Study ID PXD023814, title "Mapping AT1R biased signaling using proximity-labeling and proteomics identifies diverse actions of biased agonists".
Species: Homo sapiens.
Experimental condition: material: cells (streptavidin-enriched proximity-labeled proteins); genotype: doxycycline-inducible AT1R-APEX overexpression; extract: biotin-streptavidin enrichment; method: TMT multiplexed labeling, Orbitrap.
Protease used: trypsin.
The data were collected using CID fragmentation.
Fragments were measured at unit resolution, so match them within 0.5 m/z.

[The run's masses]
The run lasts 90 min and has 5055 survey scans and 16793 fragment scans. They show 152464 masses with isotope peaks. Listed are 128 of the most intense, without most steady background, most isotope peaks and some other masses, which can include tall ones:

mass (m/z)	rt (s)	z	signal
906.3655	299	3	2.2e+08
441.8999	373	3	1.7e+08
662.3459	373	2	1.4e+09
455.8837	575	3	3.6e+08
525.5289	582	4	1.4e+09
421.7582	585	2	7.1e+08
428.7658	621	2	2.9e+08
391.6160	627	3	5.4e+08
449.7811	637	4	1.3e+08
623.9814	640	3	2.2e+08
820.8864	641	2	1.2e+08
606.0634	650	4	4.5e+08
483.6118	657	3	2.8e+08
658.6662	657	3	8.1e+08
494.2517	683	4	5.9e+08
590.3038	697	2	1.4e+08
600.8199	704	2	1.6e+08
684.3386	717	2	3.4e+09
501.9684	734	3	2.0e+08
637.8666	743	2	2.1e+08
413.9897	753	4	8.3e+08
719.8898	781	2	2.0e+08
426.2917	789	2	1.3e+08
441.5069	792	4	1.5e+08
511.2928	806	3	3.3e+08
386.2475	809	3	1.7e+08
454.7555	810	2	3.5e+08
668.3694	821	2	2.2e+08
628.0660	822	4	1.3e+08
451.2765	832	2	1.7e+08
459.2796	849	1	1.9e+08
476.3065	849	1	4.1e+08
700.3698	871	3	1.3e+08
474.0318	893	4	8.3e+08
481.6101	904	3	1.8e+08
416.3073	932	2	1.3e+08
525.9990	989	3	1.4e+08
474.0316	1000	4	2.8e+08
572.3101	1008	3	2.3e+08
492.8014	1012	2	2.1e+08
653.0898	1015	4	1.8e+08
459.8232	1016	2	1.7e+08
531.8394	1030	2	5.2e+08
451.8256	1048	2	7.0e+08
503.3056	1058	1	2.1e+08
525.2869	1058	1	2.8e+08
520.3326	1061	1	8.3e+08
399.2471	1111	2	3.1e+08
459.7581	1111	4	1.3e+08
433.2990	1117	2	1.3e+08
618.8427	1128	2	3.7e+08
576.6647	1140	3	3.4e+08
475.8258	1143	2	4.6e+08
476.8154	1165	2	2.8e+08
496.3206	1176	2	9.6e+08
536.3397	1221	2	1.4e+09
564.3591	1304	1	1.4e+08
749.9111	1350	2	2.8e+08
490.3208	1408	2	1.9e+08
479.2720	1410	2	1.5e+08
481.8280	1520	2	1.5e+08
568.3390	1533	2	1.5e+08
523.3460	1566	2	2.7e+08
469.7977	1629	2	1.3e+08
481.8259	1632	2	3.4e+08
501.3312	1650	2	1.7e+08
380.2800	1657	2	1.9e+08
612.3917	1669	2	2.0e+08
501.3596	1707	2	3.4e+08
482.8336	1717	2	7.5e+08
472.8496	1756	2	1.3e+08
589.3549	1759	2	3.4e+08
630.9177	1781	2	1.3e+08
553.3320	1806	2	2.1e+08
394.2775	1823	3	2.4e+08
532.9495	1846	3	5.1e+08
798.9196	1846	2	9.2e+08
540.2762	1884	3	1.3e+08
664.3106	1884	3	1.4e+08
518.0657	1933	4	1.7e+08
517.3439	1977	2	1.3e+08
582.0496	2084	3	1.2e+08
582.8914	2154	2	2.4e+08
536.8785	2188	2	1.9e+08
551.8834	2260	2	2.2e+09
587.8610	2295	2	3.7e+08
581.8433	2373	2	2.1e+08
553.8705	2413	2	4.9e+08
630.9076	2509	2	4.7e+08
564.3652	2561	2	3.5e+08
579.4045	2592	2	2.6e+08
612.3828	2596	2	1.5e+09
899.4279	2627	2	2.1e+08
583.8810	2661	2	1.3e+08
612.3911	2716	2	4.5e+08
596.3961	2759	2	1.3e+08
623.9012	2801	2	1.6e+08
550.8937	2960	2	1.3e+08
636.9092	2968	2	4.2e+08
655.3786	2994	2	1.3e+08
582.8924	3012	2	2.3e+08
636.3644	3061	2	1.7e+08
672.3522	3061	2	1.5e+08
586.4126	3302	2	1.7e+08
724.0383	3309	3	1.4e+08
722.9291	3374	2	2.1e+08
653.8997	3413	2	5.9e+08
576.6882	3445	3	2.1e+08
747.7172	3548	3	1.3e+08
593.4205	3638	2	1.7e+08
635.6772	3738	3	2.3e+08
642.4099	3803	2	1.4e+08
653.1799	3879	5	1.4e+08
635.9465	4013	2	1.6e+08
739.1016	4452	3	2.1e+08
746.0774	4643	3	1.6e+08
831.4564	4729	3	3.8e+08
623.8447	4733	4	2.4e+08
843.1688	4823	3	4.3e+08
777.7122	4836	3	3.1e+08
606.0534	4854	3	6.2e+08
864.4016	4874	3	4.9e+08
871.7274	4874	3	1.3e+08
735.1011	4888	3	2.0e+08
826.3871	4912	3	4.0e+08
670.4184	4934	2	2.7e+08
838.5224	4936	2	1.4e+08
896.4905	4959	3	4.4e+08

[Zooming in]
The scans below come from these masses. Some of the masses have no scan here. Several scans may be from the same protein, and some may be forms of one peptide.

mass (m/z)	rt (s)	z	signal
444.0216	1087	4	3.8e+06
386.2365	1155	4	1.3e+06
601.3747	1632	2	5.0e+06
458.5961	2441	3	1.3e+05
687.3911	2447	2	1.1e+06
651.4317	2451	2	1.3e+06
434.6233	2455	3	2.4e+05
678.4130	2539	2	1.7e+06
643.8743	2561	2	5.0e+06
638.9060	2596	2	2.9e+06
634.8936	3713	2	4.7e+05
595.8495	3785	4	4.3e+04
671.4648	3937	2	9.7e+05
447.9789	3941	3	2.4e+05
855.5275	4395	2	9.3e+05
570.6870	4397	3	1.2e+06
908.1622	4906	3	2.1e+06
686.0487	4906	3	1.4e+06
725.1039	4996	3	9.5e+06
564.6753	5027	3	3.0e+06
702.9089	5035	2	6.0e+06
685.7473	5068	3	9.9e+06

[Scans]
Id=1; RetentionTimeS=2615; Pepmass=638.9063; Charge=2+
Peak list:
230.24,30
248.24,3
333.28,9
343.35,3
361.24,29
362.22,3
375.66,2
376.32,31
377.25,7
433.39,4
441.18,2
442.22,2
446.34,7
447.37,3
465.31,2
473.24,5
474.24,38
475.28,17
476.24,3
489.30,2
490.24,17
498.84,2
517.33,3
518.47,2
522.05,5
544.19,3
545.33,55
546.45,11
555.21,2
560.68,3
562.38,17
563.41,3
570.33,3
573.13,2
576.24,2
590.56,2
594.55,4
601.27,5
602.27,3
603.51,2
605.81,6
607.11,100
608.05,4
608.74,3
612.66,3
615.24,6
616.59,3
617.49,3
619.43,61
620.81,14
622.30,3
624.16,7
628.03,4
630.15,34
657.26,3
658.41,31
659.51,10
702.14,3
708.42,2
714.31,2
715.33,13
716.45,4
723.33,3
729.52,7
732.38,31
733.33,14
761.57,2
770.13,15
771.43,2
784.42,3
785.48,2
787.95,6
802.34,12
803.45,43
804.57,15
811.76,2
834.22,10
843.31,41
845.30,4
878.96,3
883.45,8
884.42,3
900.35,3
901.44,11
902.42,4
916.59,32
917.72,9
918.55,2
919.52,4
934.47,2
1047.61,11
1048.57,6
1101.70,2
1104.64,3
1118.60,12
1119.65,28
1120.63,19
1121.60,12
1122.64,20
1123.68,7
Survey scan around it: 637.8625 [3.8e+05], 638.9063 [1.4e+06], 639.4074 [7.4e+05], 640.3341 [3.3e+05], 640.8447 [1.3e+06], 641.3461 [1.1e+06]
Identified fragments: {"y1": 376.32, "y3": 562.38, "y4": 619.43, "y5": 732.38, "y6": 803.45, "y7": 916.59, "b1": 361.24, "b2": 474.24, "b3": 545.33, "b4": 658.41, "b6": 802.34, "b7": 901.44, "b6-H2O": 784.42, "b7-H2O": 883.45, "a1": 333.28, "a2": 446.34, "a3": 517.33, "precursor-H2O++": 630.15, "b1 isotope": 362.22, "y1 isotope": 377.25, "b3 isotope": 546.45, "y3 isotope": 563.41, "b4 isotope": 659.51, "y5 isotope": 733.33, "y6 isotope": 804.57, "b7-H2O isotope": 884.42, "b7 isotope": 902.42, "y7 isotope": 917.72}
Peptide call: (+229.16)-MLALGSVK(+229.16)
Confidence: 99%
Alternatives: none in contention
From: Importin-9 (IPO9, Q96P70)

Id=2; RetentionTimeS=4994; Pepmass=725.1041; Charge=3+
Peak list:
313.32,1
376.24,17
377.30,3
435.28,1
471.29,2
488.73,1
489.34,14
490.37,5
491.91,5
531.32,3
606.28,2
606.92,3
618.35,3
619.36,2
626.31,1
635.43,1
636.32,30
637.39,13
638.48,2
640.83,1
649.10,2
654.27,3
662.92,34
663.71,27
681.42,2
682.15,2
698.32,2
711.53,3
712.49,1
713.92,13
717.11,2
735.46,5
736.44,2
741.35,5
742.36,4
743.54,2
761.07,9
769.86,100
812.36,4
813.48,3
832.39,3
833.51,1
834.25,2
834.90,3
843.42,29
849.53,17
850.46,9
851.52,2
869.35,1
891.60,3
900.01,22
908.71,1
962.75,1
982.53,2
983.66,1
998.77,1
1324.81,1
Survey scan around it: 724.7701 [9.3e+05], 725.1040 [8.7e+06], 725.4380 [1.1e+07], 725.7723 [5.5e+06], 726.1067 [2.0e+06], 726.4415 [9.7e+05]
Identified fragments: {"y1": 376.24, "y2": 489.34, "y3": 636.32, "y4": 735.46, "y5": 849.53, "b3": 531.32, "b5": 741.35, "b6": 812.36, "b8": 982.53, "b8++": 491.91, "b10++": 606.28, "b11++": 662.92, "b13++": 769.86, "b14++": 843.42, "b15++": 900.01, "y3-H2O": 618.35, "y5-NH3": 832.39, "y1 isotope": 377.30, "y2 isotope": 490.37, "y3-H2O isotope": 619.36, "y3 isotope": 637.39, "y4 isotope": 736.44, "b6 isotope": 813.48, "y5-NH3 isotope": 833.51, "y5 isotope": 850.46, "b8 isotope": 983.66}
Peptide call: (+229.16)-LSTPIAGLDNINVFLK(+229.16)
Confidence: 99%
Alternatives: none in contention
From: LIM domain only protein 7 (LMO7, Q8WWI1)

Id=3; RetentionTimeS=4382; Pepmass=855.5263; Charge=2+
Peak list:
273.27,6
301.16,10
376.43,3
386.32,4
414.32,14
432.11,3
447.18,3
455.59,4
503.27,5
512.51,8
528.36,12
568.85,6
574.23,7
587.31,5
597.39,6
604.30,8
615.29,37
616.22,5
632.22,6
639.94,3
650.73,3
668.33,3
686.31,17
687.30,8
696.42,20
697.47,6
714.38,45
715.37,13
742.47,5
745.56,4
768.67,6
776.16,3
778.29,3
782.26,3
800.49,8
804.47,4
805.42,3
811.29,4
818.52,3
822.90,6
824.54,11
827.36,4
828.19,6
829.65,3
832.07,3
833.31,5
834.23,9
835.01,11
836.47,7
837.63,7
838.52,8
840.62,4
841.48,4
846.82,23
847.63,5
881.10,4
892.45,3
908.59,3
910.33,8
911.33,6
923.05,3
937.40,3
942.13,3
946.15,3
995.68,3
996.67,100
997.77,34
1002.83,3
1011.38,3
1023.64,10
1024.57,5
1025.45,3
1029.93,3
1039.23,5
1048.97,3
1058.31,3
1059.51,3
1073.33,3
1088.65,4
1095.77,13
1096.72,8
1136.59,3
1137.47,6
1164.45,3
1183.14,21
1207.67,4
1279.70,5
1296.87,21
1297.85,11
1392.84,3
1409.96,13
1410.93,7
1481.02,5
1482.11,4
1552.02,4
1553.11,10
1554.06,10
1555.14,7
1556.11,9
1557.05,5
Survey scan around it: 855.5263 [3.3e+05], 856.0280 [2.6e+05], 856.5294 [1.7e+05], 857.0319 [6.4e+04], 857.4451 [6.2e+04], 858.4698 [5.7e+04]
Identified fragments: {"y5": 503.27, "y6": 574.23, "y8": 800.49, "y10": 996.67, "y11": 1095.77, "y13": 1296.87, "y14": 1409.96, "b1": 301.16, "b2": 414.32, "b3": 528.36, "b4": 615.29, "b5": 714.38, "b8": 1023.64, "b10": 1207.67, "y13-NH3": 1279.70, "y14-NH3": 1392.84, "b4-H2O": 597.39, "b5-H2O": 696.42, "a1": 273.27, "a2": 386.32, "a4": 587.31, "a5": 686.31, "precursor-H2O++": 846.82, "b4 isotope": 616.22, "b5 isotope": 715.37, "y10 isotope": 997.77, "b8 isotope": 1024.57, "y11 isotope": 1096.72, "y13 isotope": 1297.85, "y14 isotope": 1410.93}
Peptide call: (+229.16)-ALNSVPVIIAAVGTR
Confidence: 99%
Alternatives: none in contention
From: Rho-related BTB domain-containing protein 3 (RHOBTB3, O94955)

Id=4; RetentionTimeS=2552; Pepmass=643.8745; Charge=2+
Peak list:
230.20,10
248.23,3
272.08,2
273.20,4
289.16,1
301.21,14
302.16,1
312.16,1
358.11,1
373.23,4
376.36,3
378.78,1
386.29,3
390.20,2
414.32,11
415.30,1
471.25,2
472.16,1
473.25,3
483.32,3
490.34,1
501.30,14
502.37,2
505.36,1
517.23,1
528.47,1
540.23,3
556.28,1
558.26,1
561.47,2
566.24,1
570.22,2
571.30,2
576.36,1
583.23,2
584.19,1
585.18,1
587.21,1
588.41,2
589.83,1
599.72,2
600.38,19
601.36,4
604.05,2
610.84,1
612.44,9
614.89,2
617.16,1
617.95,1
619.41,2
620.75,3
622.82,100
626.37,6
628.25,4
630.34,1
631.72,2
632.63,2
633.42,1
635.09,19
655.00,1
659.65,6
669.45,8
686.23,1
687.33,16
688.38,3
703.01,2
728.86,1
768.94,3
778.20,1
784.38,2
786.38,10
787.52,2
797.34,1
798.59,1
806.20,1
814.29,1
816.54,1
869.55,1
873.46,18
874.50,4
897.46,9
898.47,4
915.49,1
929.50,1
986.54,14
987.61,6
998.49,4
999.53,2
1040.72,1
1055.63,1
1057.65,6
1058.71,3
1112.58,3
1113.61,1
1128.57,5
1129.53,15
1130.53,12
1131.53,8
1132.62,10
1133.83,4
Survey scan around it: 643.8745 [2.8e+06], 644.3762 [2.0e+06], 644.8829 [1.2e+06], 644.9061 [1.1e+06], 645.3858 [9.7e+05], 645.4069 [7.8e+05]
Identified fragments: {"y4": 390.20, "y6": 600.38, "y7": 786.38, "y8": 873.46, "y9": 986.54, "b1": 301.21, "b2": 414.32, "b3": 501.30, "b4": 687.33, "b6": 897.46, "b7": 998.49, "b9": 1112.58, "y3-NH3": 272.08, "y4-NH3": 373.23, "y6-NH3": 583.23, "b3-H2O": 483.32, "b4-H2O": 669.45, "a1": 273.20, "a2": 386.29, "a3": 473.25, "precursor-H2O++": 635.09, "b2 isotope": 415.30, "b3 isotope": 502.37, "y6 isotope": 601.36, "b4 isotope": 688.38, "y7 isotope": 787.52, "y8 isotope": 874.50, "b6 isotope": 898.47, "y9 isotope": 987.61, "b7 isotope": 999.53, "b9 isotope": 1113.61}
Peptide call: (+229.16)-ALSWPITGGR
Confidence: 99%
Alternatives: none in contention
From: Lethal(2) giant larvae protein homolog 1 (LLGL1, Q15334)

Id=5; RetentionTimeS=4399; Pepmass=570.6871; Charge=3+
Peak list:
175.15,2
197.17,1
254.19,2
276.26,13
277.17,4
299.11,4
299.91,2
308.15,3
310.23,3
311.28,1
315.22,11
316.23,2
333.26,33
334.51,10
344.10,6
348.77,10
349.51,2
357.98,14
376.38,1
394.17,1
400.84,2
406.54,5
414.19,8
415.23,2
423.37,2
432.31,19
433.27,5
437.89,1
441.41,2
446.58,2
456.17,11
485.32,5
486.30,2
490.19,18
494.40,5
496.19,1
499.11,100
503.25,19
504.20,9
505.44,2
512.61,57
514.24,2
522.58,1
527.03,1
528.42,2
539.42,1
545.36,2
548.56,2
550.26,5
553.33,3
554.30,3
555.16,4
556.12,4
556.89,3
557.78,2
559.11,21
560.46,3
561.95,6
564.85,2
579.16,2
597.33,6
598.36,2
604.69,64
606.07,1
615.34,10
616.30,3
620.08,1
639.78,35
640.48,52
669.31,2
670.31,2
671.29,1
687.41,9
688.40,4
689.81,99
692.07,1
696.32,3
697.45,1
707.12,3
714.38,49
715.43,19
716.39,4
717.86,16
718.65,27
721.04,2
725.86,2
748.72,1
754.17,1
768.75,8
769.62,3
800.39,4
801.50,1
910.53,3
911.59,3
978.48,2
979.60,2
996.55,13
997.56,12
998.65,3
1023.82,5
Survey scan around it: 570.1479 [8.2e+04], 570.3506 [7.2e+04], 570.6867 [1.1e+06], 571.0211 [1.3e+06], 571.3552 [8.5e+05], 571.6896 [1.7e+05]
The same neutral mass as scan 3, at another charge and at about the same time. The peaks in common include scan 3's b4, b5, y5, y8 and y10.
Identified fragments: {"y2": 276.26, "y3": 333.26, "y4": 432.31, "y5": 503.25, "y7": 687.41, "y7++": 344.10, "y8": 800.39, "y8++": 400.84, "y10": 996.55, "y10++": 499.11, "b4": 615.34, "b5": 714.38, "b7": 910.53, "b7++": 456.17, "b8++": 512.61, "b10++": 604.69, "b11++": 639.78, "b12++": 689.81, "b13++": 717.86, "y3-H2O": 315.22, "y5-H2O": 485.32, "b4-H2O": 597.33, "b2 or y4-H2O": 414.19, "y4 isotope": 433.27, "y5-H2O isotope": 486.30, "b4 isotope": 616.30, "y7 isotope": 688.40, "b5 isotope": 715.43, "y8 isotope": 801.50}
Peptide call: (+229.16)-ALNSVPVIIAAVGTR
Confidence: 99%
Alternatives: none in contention
From: Rho-related BTB domain-containing protein 3 (RHOBTB3, O94955)

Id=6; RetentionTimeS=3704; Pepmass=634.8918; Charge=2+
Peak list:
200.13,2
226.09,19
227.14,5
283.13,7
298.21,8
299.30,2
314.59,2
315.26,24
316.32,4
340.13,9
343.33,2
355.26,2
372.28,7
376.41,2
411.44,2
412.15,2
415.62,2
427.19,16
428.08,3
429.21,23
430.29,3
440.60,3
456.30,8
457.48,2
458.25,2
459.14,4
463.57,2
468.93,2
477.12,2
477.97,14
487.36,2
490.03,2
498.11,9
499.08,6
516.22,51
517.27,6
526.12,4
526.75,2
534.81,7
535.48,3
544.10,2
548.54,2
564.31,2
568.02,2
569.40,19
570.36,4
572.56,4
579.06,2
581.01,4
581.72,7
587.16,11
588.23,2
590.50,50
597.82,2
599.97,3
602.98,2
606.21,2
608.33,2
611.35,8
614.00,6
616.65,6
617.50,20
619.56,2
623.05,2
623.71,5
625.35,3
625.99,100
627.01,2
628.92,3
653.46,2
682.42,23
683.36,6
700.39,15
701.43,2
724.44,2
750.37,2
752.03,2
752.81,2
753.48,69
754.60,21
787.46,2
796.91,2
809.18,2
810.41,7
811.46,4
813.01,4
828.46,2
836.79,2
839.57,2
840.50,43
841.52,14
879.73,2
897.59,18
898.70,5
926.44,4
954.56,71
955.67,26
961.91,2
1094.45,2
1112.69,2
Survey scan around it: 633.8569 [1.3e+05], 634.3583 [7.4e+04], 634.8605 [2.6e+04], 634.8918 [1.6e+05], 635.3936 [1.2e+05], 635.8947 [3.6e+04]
Identified fragments: {"y4": 372.28, "y5": 429.21, "y6": 516.22, "y7": 587.16, "y8": 700.39, "y10": 926.44, "b2": 456.30, "b3": 569.40, "b4": 682.42, "b5": 753.48, "b6": 840.50, "b7": 897.59, "b8": 954.56, "y5-NH3": 412.15, "y6-H2O": 498.11, "a1": 315.26, "precursor-H2O++": 625.99, "y5 isotope": 430.29, "b2 isotope": 457.48, "y6 isotope": 517.27, "b3 isotope": 570.36, "y7 isotope": 588.23, "y8 isotope": 701.43, "b5 isotope": 754.60, "b6 isotope": 841.52, "b7 isotope": 898.70, "b8 isotope": 955.67}
Peptide call: (+229.16)-LIILASGGPQA
Confidence: 99%
Alternatives: none in contention
From: Catenin beta-1 (CTNNB1, P35222)

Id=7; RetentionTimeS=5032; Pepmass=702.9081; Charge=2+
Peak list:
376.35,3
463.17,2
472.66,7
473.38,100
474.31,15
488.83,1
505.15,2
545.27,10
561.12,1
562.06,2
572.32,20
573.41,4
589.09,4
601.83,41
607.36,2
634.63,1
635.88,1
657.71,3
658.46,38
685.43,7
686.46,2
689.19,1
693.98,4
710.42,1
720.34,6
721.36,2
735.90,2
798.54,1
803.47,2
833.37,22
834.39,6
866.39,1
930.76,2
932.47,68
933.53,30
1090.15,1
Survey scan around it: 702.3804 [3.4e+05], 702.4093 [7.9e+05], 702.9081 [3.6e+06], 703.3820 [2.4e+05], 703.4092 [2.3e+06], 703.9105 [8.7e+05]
Identified fragments: {"y1": 376.35, "y2": 473.38, "y3": 572.32, "y4": 685.43, "y8++": 545.27, "b6": 720.34, "b7": 833.37, "b8": 932.47, "b5-H2O": 589.09, "precursor-H2O++": 693.98, "y2 isotope": 474.31, "y3 isotope": 573.41, "y4 isotope": 686.46, "b6 isotope": 721.36, "b7 isotope": 834.39, "b8 isotope": 933.53}
Peptide call: (+42.01)-SWFSGLLVPK(+229.16)
Confidence: 99%
Alternatives: none in contention
From: Adenylate cyclase type 6 (ADCY6, O43306)

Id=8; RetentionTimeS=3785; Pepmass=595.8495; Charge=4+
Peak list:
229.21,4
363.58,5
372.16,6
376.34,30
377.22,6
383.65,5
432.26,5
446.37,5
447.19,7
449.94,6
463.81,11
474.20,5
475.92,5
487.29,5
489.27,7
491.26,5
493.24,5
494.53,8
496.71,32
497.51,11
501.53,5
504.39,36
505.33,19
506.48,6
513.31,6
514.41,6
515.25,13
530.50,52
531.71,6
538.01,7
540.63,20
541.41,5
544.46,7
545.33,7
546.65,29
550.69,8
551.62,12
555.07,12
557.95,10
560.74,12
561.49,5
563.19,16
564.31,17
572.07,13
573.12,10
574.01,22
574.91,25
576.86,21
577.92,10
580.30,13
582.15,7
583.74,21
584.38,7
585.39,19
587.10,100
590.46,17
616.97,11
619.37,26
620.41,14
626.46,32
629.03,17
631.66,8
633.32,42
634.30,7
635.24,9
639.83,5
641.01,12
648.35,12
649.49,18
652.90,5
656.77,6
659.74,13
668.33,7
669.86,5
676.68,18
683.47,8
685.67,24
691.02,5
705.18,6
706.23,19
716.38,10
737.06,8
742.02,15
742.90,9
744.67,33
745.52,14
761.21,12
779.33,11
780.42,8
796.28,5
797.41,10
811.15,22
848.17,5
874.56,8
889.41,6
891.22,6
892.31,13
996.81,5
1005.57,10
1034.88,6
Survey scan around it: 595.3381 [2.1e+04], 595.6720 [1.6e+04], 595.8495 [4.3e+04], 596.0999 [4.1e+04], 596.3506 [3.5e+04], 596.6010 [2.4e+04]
Identified fragments: {"y1": 376.34, "y3": 504.39, "y4": 633.32, "y9++": 619.37, "y11++": 744.67, "b5": 779.33, "b7++": 515.25, "b9++": 629.03, "b10++": 685.67, "b11++": 742.02, "b14+++": 626.46, "y10++ or b10-H2O++": 676.68, "y1 isotope": 377.22, "y4 isotope": 634.30}
Peptide call: (+229.16)-YAITTLHNLLLHQEGAK(+229.16)
Confidence: 99%
Alternatives: none in contention
From: Catenin beta-1 (CTNNB1, P35222)

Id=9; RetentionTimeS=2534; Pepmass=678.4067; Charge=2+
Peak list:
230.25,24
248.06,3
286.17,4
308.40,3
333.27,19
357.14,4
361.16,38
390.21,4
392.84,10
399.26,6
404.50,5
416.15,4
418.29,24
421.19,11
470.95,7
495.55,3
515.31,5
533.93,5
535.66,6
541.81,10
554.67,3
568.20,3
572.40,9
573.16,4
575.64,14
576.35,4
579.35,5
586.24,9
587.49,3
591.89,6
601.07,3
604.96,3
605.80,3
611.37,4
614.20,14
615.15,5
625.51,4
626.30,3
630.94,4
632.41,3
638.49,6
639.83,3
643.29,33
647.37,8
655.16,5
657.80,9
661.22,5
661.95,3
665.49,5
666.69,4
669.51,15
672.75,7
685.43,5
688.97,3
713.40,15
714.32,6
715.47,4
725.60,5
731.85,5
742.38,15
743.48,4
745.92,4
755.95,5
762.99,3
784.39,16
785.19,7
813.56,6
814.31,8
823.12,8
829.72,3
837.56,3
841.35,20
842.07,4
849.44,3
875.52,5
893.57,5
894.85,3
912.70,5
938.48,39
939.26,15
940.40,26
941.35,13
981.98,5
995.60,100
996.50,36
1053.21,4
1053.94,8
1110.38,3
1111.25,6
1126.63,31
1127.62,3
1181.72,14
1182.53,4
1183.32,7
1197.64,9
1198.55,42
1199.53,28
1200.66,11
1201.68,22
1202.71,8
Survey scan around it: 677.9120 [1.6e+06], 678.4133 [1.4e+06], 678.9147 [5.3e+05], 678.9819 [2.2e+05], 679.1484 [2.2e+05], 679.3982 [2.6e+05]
Identified fragments: {"y4": 416.15, "y6": 572.40, "y7": 643.29, "y8": 742.38, "y9++": 421.19, "y10": 938.48, "y11": 995.60, "b1": 361.16, "b2": 418.29, "b4": 614.20, "b5": 713.40, "b6": 784.39, "b8": 940.40, "b11": 1181.72, "y4-NH3": 399.26, "a1": 333.27, "a2": 390.21, "a4": 586.24, "a5": 685.43, "b7 or y9": 841.35, "precursor-H2O++": 669.51, "b4 isotope": 615.15, "b5 isotope": 714.32, "y8 isotope": 743.48, "b6 isotope": 785.19, "b8 isotope": 941.35, "y11 isotope": 996.50, "b11 isotope": 1182.53}
Peptide call: (+229.16)-MGPVVAGVIGAR
Confidence: 99%
Alternatives: none in contention
From: Adenylate cyclase type 6 (ADCY6, O43306)

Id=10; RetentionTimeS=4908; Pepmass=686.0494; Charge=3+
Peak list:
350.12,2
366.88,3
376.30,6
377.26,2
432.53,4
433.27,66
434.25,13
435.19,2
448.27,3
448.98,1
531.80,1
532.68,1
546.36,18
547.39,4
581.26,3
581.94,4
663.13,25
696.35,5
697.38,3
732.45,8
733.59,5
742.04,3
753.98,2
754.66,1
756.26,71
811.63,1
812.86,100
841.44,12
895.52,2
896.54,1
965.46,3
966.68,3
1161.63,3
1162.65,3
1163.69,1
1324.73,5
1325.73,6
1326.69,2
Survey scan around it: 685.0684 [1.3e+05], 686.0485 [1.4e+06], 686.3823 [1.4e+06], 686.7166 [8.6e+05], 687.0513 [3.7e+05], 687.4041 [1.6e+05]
Identified fragments: {"y1": 376.30, "y2": 433.27, "y3": 546.36, "y4": 732.45, "y4++": 366.88, "y5": 895.52, "b4": 696.35, "b7": 965.46, "b9": 1161.63, "b9++": 581.26, "b10": 1324.73, "b10++": 663.13, "b11++": 756.26, "b12++": 812.86, "y2 isotope": 434.25, "y3 isotope": 547.39, "b4 isotope": 697.38, "y4 isotope": 733.59, "y5 isotope": 896.54, "b9 isotope": 1162.65}
Peptide call: (+229.16)-FVGYPGDPVYWLGK(+229.16)
Confidence: 99%
Alternatives: none in contention
From: Anoctamin-6 (ANO6, Q4KMQ2)

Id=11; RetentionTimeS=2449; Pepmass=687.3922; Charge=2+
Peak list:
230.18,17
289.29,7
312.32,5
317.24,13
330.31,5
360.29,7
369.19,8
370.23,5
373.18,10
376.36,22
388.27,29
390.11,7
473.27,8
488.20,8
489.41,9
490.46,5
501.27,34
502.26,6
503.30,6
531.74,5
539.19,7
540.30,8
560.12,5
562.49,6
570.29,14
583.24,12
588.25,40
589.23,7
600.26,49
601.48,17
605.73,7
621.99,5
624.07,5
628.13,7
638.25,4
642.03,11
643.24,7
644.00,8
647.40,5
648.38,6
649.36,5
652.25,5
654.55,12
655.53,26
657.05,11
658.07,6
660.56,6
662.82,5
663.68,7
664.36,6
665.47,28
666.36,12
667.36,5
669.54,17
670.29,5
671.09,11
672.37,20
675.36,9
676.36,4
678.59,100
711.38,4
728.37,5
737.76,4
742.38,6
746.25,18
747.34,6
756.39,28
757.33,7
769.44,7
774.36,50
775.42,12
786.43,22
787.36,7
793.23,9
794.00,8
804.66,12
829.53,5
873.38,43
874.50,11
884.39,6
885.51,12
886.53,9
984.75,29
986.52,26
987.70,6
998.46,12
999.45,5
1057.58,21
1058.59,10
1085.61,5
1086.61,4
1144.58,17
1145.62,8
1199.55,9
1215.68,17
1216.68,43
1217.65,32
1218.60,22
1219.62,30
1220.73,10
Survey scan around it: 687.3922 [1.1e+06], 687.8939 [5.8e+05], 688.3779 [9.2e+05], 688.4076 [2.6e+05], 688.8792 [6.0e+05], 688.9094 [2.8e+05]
Against scan 4, the neutral mass is about 87.04 Da heavier. Shared peaks include scan 4's y4, y6, y7, y8 and y9. Moved by the same mass: that scan's b1 to 388.27 (b2 here), b2 to 501.27 (b3 here), b3 to 588.25 (b4 here), b4 to 774.36 (b5 here), b7 to 1085.61 (b8 here).
Identified fragments: {"y4": 390.11, "y6": 600.26, "y7": 786.43, "y8": 873.38, "y9": 986.52, "y10": 1057.58, "b1": 317.24, "b2": 388.27, "b3": 501.27, "b4": 588.25, "b5": 774.36, "b8": 1085.61, "b10": 1199.55, "y4-NH3": 373.18, "y6-NH3": 583.24, "y7-NH3": 769.44, "b4-H2O": 570.29, "b5-H2O": 756.39, "a2": 360.29, "a3": 473.27, "precursor-H2O++": 678.59, "b3 isotope": 502.26, "b4 isotope": 589.23, "b5-H2O isotope": 757.33, "b5 isotope": 775.42, "y7 isotope": 787.36, "y8 isotope": 874.50, "y9 isotope": 987.70, "y10 isotope": 1058.59, "b8 isotope": 1086.61}
Peptide call: (+229.16)-SALSWPITGGR
Confidence: 99%
Alternatives: none in contention
From: Lethal(2) giant larvae protein homolog 1 (LLGL1, Q15334)

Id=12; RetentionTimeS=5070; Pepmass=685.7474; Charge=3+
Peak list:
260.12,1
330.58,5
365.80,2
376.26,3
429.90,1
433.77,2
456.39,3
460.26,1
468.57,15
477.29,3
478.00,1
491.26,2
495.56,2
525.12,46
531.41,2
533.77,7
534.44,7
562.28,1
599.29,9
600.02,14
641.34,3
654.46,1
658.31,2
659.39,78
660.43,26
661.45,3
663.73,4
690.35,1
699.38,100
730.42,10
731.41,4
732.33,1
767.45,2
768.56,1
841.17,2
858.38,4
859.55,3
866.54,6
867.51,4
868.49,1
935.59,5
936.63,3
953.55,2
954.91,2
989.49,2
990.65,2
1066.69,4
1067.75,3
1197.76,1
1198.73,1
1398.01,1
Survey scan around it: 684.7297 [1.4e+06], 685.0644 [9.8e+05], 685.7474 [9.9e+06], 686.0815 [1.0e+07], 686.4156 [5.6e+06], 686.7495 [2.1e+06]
Identified fragments: {"y1": 376.26, "y2": 491.26, "y3": 562.28, "y4": 659.39, "y5": 730.42, "y6": 858.38, "y7": 989.49, "b2": 456.39, "b4": 654.46, "b5": 767.45, "b6": 866.54, "b6++": 433.77, "b7": 953.55, "b7++": 477.29, "b8": 1066.69, "b8++": 533.77, "b9": 1197.76, "b9++": 599.29, "b11++": 699.38, "y4-H2O": 641.34, "b7-H2O": 935.59, "b7-H2O++": 468.57, "b8-H2O++": 525.12, "y4 isotope": 660.43, "y5 isotope": 731.41, "b5 isotope": 768.56, "b6 isotope": 867.51, "b7-H2O isotope": 936.63, "b8 isotope": 1067.75}
Peptide call: (+229.16)-LIPTLVSIMQAPADK(+229.16)
Confidence: 99%
Alternatives: none in contention
From: Importin-9 (IPO9, Q96P70)

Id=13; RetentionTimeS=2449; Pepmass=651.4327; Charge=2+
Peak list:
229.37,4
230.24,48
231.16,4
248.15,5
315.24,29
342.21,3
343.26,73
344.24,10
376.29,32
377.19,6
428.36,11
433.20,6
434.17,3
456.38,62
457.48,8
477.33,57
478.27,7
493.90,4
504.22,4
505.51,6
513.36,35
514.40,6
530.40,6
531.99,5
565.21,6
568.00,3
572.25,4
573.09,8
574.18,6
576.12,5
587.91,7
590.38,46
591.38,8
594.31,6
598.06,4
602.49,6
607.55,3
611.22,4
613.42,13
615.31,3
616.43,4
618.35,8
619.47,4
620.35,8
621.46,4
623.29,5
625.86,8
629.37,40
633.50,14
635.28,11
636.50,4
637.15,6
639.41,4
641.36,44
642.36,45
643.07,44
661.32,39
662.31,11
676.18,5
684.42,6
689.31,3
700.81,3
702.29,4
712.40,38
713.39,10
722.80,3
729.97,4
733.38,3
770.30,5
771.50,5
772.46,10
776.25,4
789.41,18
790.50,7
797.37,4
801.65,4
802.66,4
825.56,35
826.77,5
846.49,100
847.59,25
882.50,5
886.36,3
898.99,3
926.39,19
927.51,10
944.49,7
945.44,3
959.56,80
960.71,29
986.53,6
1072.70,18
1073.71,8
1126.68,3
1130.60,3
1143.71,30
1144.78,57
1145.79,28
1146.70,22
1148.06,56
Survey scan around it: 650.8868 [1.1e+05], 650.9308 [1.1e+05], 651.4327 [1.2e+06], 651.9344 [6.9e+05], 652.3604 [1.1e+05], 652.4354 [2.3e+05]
Identified fragments: {"y1": 376.29, "y2": 477.33, "y3": 590.38, "y4": 661.32, "y5": 789.41, "y6": 846.49, "y7": 959.56, "b1": 343.26, "b2": 456.38, "b3": 513.36, "b4": 641.36, "b5": 712.40, "b6": 825.56, "y5-NH3": 772.46, "a1": 315.24, "a2": 428.36, "a4": 613.42, "a5": 684.42, "precursor-H2O++": 642.36, "y1 isotope": 377.19, "b2 isotope": 457.48, "y2 isotope": 478.27, "b3 isotope": 514.40, "y3 isotope": 591.38, "y4 isotope": 662.31, "b5 isotope": 713.39, "y5 isotope": 790.50, "y6 isotope": 847.59, "y7 isotope": 960.71}
Peptide call: (+229.16)-LLGQALTK(+229.16)
Confidence: 99%
Alternatives: none in contention
From: LIM domain only protein 7 (LMO7, Q8WWI1)

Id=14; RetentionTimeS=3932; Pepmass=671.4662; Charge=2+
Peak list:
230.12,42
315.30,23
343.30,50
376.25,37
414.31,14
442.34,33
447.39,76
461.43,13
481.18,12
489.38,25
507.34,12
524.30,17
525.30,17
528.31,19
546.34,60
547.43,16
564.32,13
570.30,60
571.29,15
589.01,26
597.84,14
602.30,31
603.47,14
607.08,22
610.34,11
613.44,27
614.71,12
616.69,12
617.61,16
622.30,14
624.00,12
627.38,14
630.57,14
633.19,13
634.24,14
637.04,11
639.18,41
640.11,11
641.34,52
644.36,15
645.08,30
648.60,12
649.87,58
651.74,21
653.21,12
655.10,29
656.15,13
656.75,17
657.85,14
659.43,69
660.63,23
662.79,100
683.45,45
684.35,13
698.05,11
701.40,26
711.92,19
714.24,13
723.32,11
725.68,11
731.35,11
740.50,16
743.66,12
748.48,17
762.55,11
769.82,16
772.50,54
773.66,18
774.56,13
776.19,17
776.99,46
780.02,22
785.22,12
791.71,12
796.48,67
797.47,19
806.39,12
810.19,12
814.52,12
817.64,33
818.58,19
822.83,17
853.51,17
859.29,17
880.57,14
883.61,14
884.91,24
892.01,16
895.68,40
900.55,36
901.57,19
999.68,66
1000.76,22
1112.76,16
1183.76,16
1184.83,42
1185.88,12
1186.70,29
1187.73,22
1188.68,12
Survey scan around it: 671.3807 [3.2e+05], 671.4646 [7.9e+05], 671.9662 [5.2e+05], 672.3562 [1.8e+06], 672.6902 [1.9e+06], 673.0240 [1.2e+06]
Identified fragments: {"y1": 376.25, "y2": 447.39, "y3": 546.34, "y4": 659.43, "y5": 772.50, "y6": 900.55, "y7": 999.68, "b1": 343.30, "b2": 442.34, "b3": 570.30, "b4": 683.45, "b5": 796.48, "b6": 895.68, "y3-H2O": 528.31, "a1": 315.30, "a2": 414.31, "precursor-H2O++": 662.79, "y3 isotope": 547.43, "b3 isotope": 571.29, "y4 isotope": 660.63, "b4 isotope": 684.35, "y5 isotope": 773.66, "b5 isotope": 797.47, "y6 isotope": 901.57, "y7 isotope": 1000.76}
Peptide call: (+229.16)-IVQLLVAK(+229.16)
Confidence: 99%
Alternatives: none in contention
From: Glucagon receptor (GCGR, P47871)

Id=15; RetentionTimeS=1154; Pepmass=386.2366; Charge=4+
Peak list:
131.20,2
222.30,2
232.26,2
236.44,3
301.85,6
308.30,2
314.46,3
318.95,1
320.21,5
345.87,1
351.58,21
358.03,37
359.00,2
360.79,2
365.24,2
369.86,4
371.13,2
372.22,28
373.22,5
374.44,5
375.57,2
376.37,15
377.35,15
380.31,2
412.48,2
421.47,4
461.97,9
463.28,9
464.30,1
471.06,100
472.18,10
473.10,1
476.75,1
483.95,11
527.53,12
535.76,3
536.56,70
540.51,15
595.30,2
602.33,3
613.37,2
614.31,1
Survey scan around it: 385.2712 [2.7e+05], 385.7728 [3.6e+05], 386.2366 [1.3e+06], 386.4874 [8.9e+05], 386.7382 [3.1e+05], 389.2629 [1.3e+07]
Identified fragments: {"y1": 376.37, "y2": 463.28, "y2++": 232.26, "y5++": 421.47, "y6++": 471.06, "y7++": 536.56, "y7+++": 358.03, "b2": 372.22, "b4": 602.33, "b5++": 351.58, "b7++": 483.95, "b8++": 540.51, "y6-H2O++": 461.97, "y7-H2O++": 527.53, "b2 isotope": 373.22, "y2 isotope": 464.30}
Peptide call: (+229.16)-AAVMVHQLSK(+229.16)
Confidence: 99%
Alternatives: none in contention
From: Catenin beta-1 (CTNNB1, P35222)

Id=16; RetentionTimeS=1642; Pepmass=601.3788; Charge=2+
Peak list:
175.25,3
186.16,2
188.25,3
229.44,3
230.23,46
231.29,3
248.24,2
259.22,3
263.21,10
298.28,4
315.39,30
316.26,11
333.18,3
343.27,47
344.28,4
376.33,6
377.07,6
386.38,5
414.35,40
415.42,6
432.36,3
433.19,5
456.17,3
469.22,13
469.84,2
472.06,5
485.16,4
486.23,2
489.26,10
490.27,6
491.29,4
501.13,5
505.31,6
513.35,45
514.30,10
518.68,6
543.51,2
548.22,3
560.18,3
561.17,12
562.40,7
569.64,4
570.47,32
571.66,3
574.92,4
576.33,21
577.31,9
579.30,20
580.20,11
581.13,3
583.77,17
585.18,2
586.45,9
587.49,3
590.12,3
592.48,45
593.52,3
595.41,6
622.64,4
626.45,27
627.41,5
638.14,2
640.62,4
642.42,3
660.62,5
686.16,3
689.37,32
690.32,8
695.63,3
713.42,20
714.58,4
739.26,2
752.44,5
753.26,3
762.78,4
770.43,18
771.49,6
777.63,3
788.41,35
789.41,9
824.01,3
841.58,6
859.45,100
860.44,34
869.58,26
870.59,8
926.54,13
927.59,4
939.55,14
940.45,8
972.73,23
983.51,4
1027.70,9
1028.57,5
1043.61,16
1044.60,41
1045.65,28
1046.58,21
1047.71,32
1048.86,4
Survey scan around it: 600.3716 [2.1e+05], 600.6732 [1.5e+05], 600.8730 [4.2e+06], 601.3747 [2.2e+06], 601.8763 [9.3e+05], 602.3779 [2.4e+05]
Identified fragments: {"y1": 175.25, "y3": 333.18, "y4": 432.36, "y5": 489.26, "y6": 576.33, "y7": 689.37, "y8": 788.41, "y9": 859.45, "b1": 343.27, "b2": 414.35, "b3": 513.35, "b4": 626.45, "b5": 713.42, "b7": 869.58, "b8": 926.54, "b9": 1027.70, "y2-NH3": 259.22, "b6-H2O": 752.44, "a1": 315.39, "a2": 386.38, "b6 or y8-H2O": 770.43, "precursor-H2O++": 592.48, "b2 isotope": 415.42, "b3 isotope": 514.30, "y6 isotope": 577.31, "b4 isotope": 627.41, "y7 isotope": 690.32, "b5 isotope": 714.58, "y8 isotope": 789.41, "y9 isotope": 860.44, "b7 isotope": 870.59, "b8 isotope": 927.59, "b9 isotope": 1028.57}
Peptide call: (+229.16)-IAVISGVGTR
Confidence: 99%
Alternatives: none in contention
From: Elongator complex protein 3 (ELP3, Q9H9T3)

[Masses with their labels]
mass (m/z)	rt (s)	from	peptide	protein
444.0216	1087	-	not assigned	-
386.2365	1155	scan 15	(+229.16)-AAVMVHQLSK(+229.16)	CTNNB1
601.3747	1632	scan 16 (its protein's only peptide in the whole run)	(+229.16)-IAVISGVGTR	ELP3 (rests on one peptide)
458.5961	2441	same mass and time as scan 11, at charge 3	(+229.16)-SALSWPITGGR	LLGL1
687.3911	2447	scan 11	(+229.16)-SALSWPITGGR	LLGL1
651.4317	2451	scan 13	(+229.16)-LLGQALTK(+229.16)	LMO7
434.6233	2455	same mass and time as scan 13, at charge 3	(+229.16)-LLGQALTK(+229.16)	LMO7
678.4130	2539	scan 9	(+229.16)-MGPVVAGVIGAR	ADCY6
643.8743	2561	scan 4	(+229.16)-ALSWPITGGR	LLGL1
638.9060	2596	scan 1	(+229.16)-MLALGSVK(+229.16)	IPO9
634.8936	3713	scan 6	(+229.16)-LIILASGGPQA	CTNNB1
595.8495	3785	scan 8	(+229.16)-YAITTLHNLLLHQEGAK(+229.16)	CTNNB1
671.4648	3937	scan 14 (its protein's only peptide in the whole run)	(+229.16)-IVQLLVAK(+229.16)	GCGR (rests on one peptide)
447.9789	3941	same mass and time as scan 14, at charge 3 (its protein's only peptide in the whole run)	(+229.16)-IVQLLVAK(+229.16)	GCGR (rests on one peptide)
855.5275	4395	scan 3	(+229.16)-ALNSVPVIIAAVGTR	RHOBTB3
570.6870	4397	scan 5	(+229.16)-ALNSVPVIIAAVGTR	RHOBTB3
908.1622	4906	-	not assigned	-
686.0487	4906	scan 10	(+229.16)-FVGYPGDPVYWLGK(+229.16)	ANO6
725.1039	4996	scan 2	(+229.16)-LSTPIAGLDNINVFLK(+229.16)	LMO7
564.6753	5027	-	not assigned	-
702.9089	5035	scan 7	(+42.01)-SWFSGLLVPK(+229.16)	ADCY6
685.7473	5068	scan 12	(+229.16)-LIPTLVSIMQAPADK(+229.16)	IPO9

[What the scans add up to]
- Scans 1 and 12: 2 peptides of Importin-9 (IPO9, Q96P70). These scans cover residues 451-458 and 647-661 of its 1041 residues.
- Scans 2 and 13: 2 peptides of LIM domain only protein 7 (LMO7, Q8WWI1). These scans cover residues 115-130 and 199-206 of its 1683 residues.
- Scans 4 and 11: 2 peptides of Lethal(2) giant larvae protein homolog 1 (LLGL1, Q15334). These scans cover residues 426-436 of its 1064 residues.
- Scans 6, 8 and 15: 3 peptides of Catenin beta-1 (CTNNB1, P35222). These scans cover residues 171-180, 254-270 and 313-323 of its 781 residues.
- Scans 7 and 9: 2 peptides of Adenylate cyclase type 6 (ADCY6, O43306). These scans cover residues 2-11 and 1089-1100 of its 1168 residues.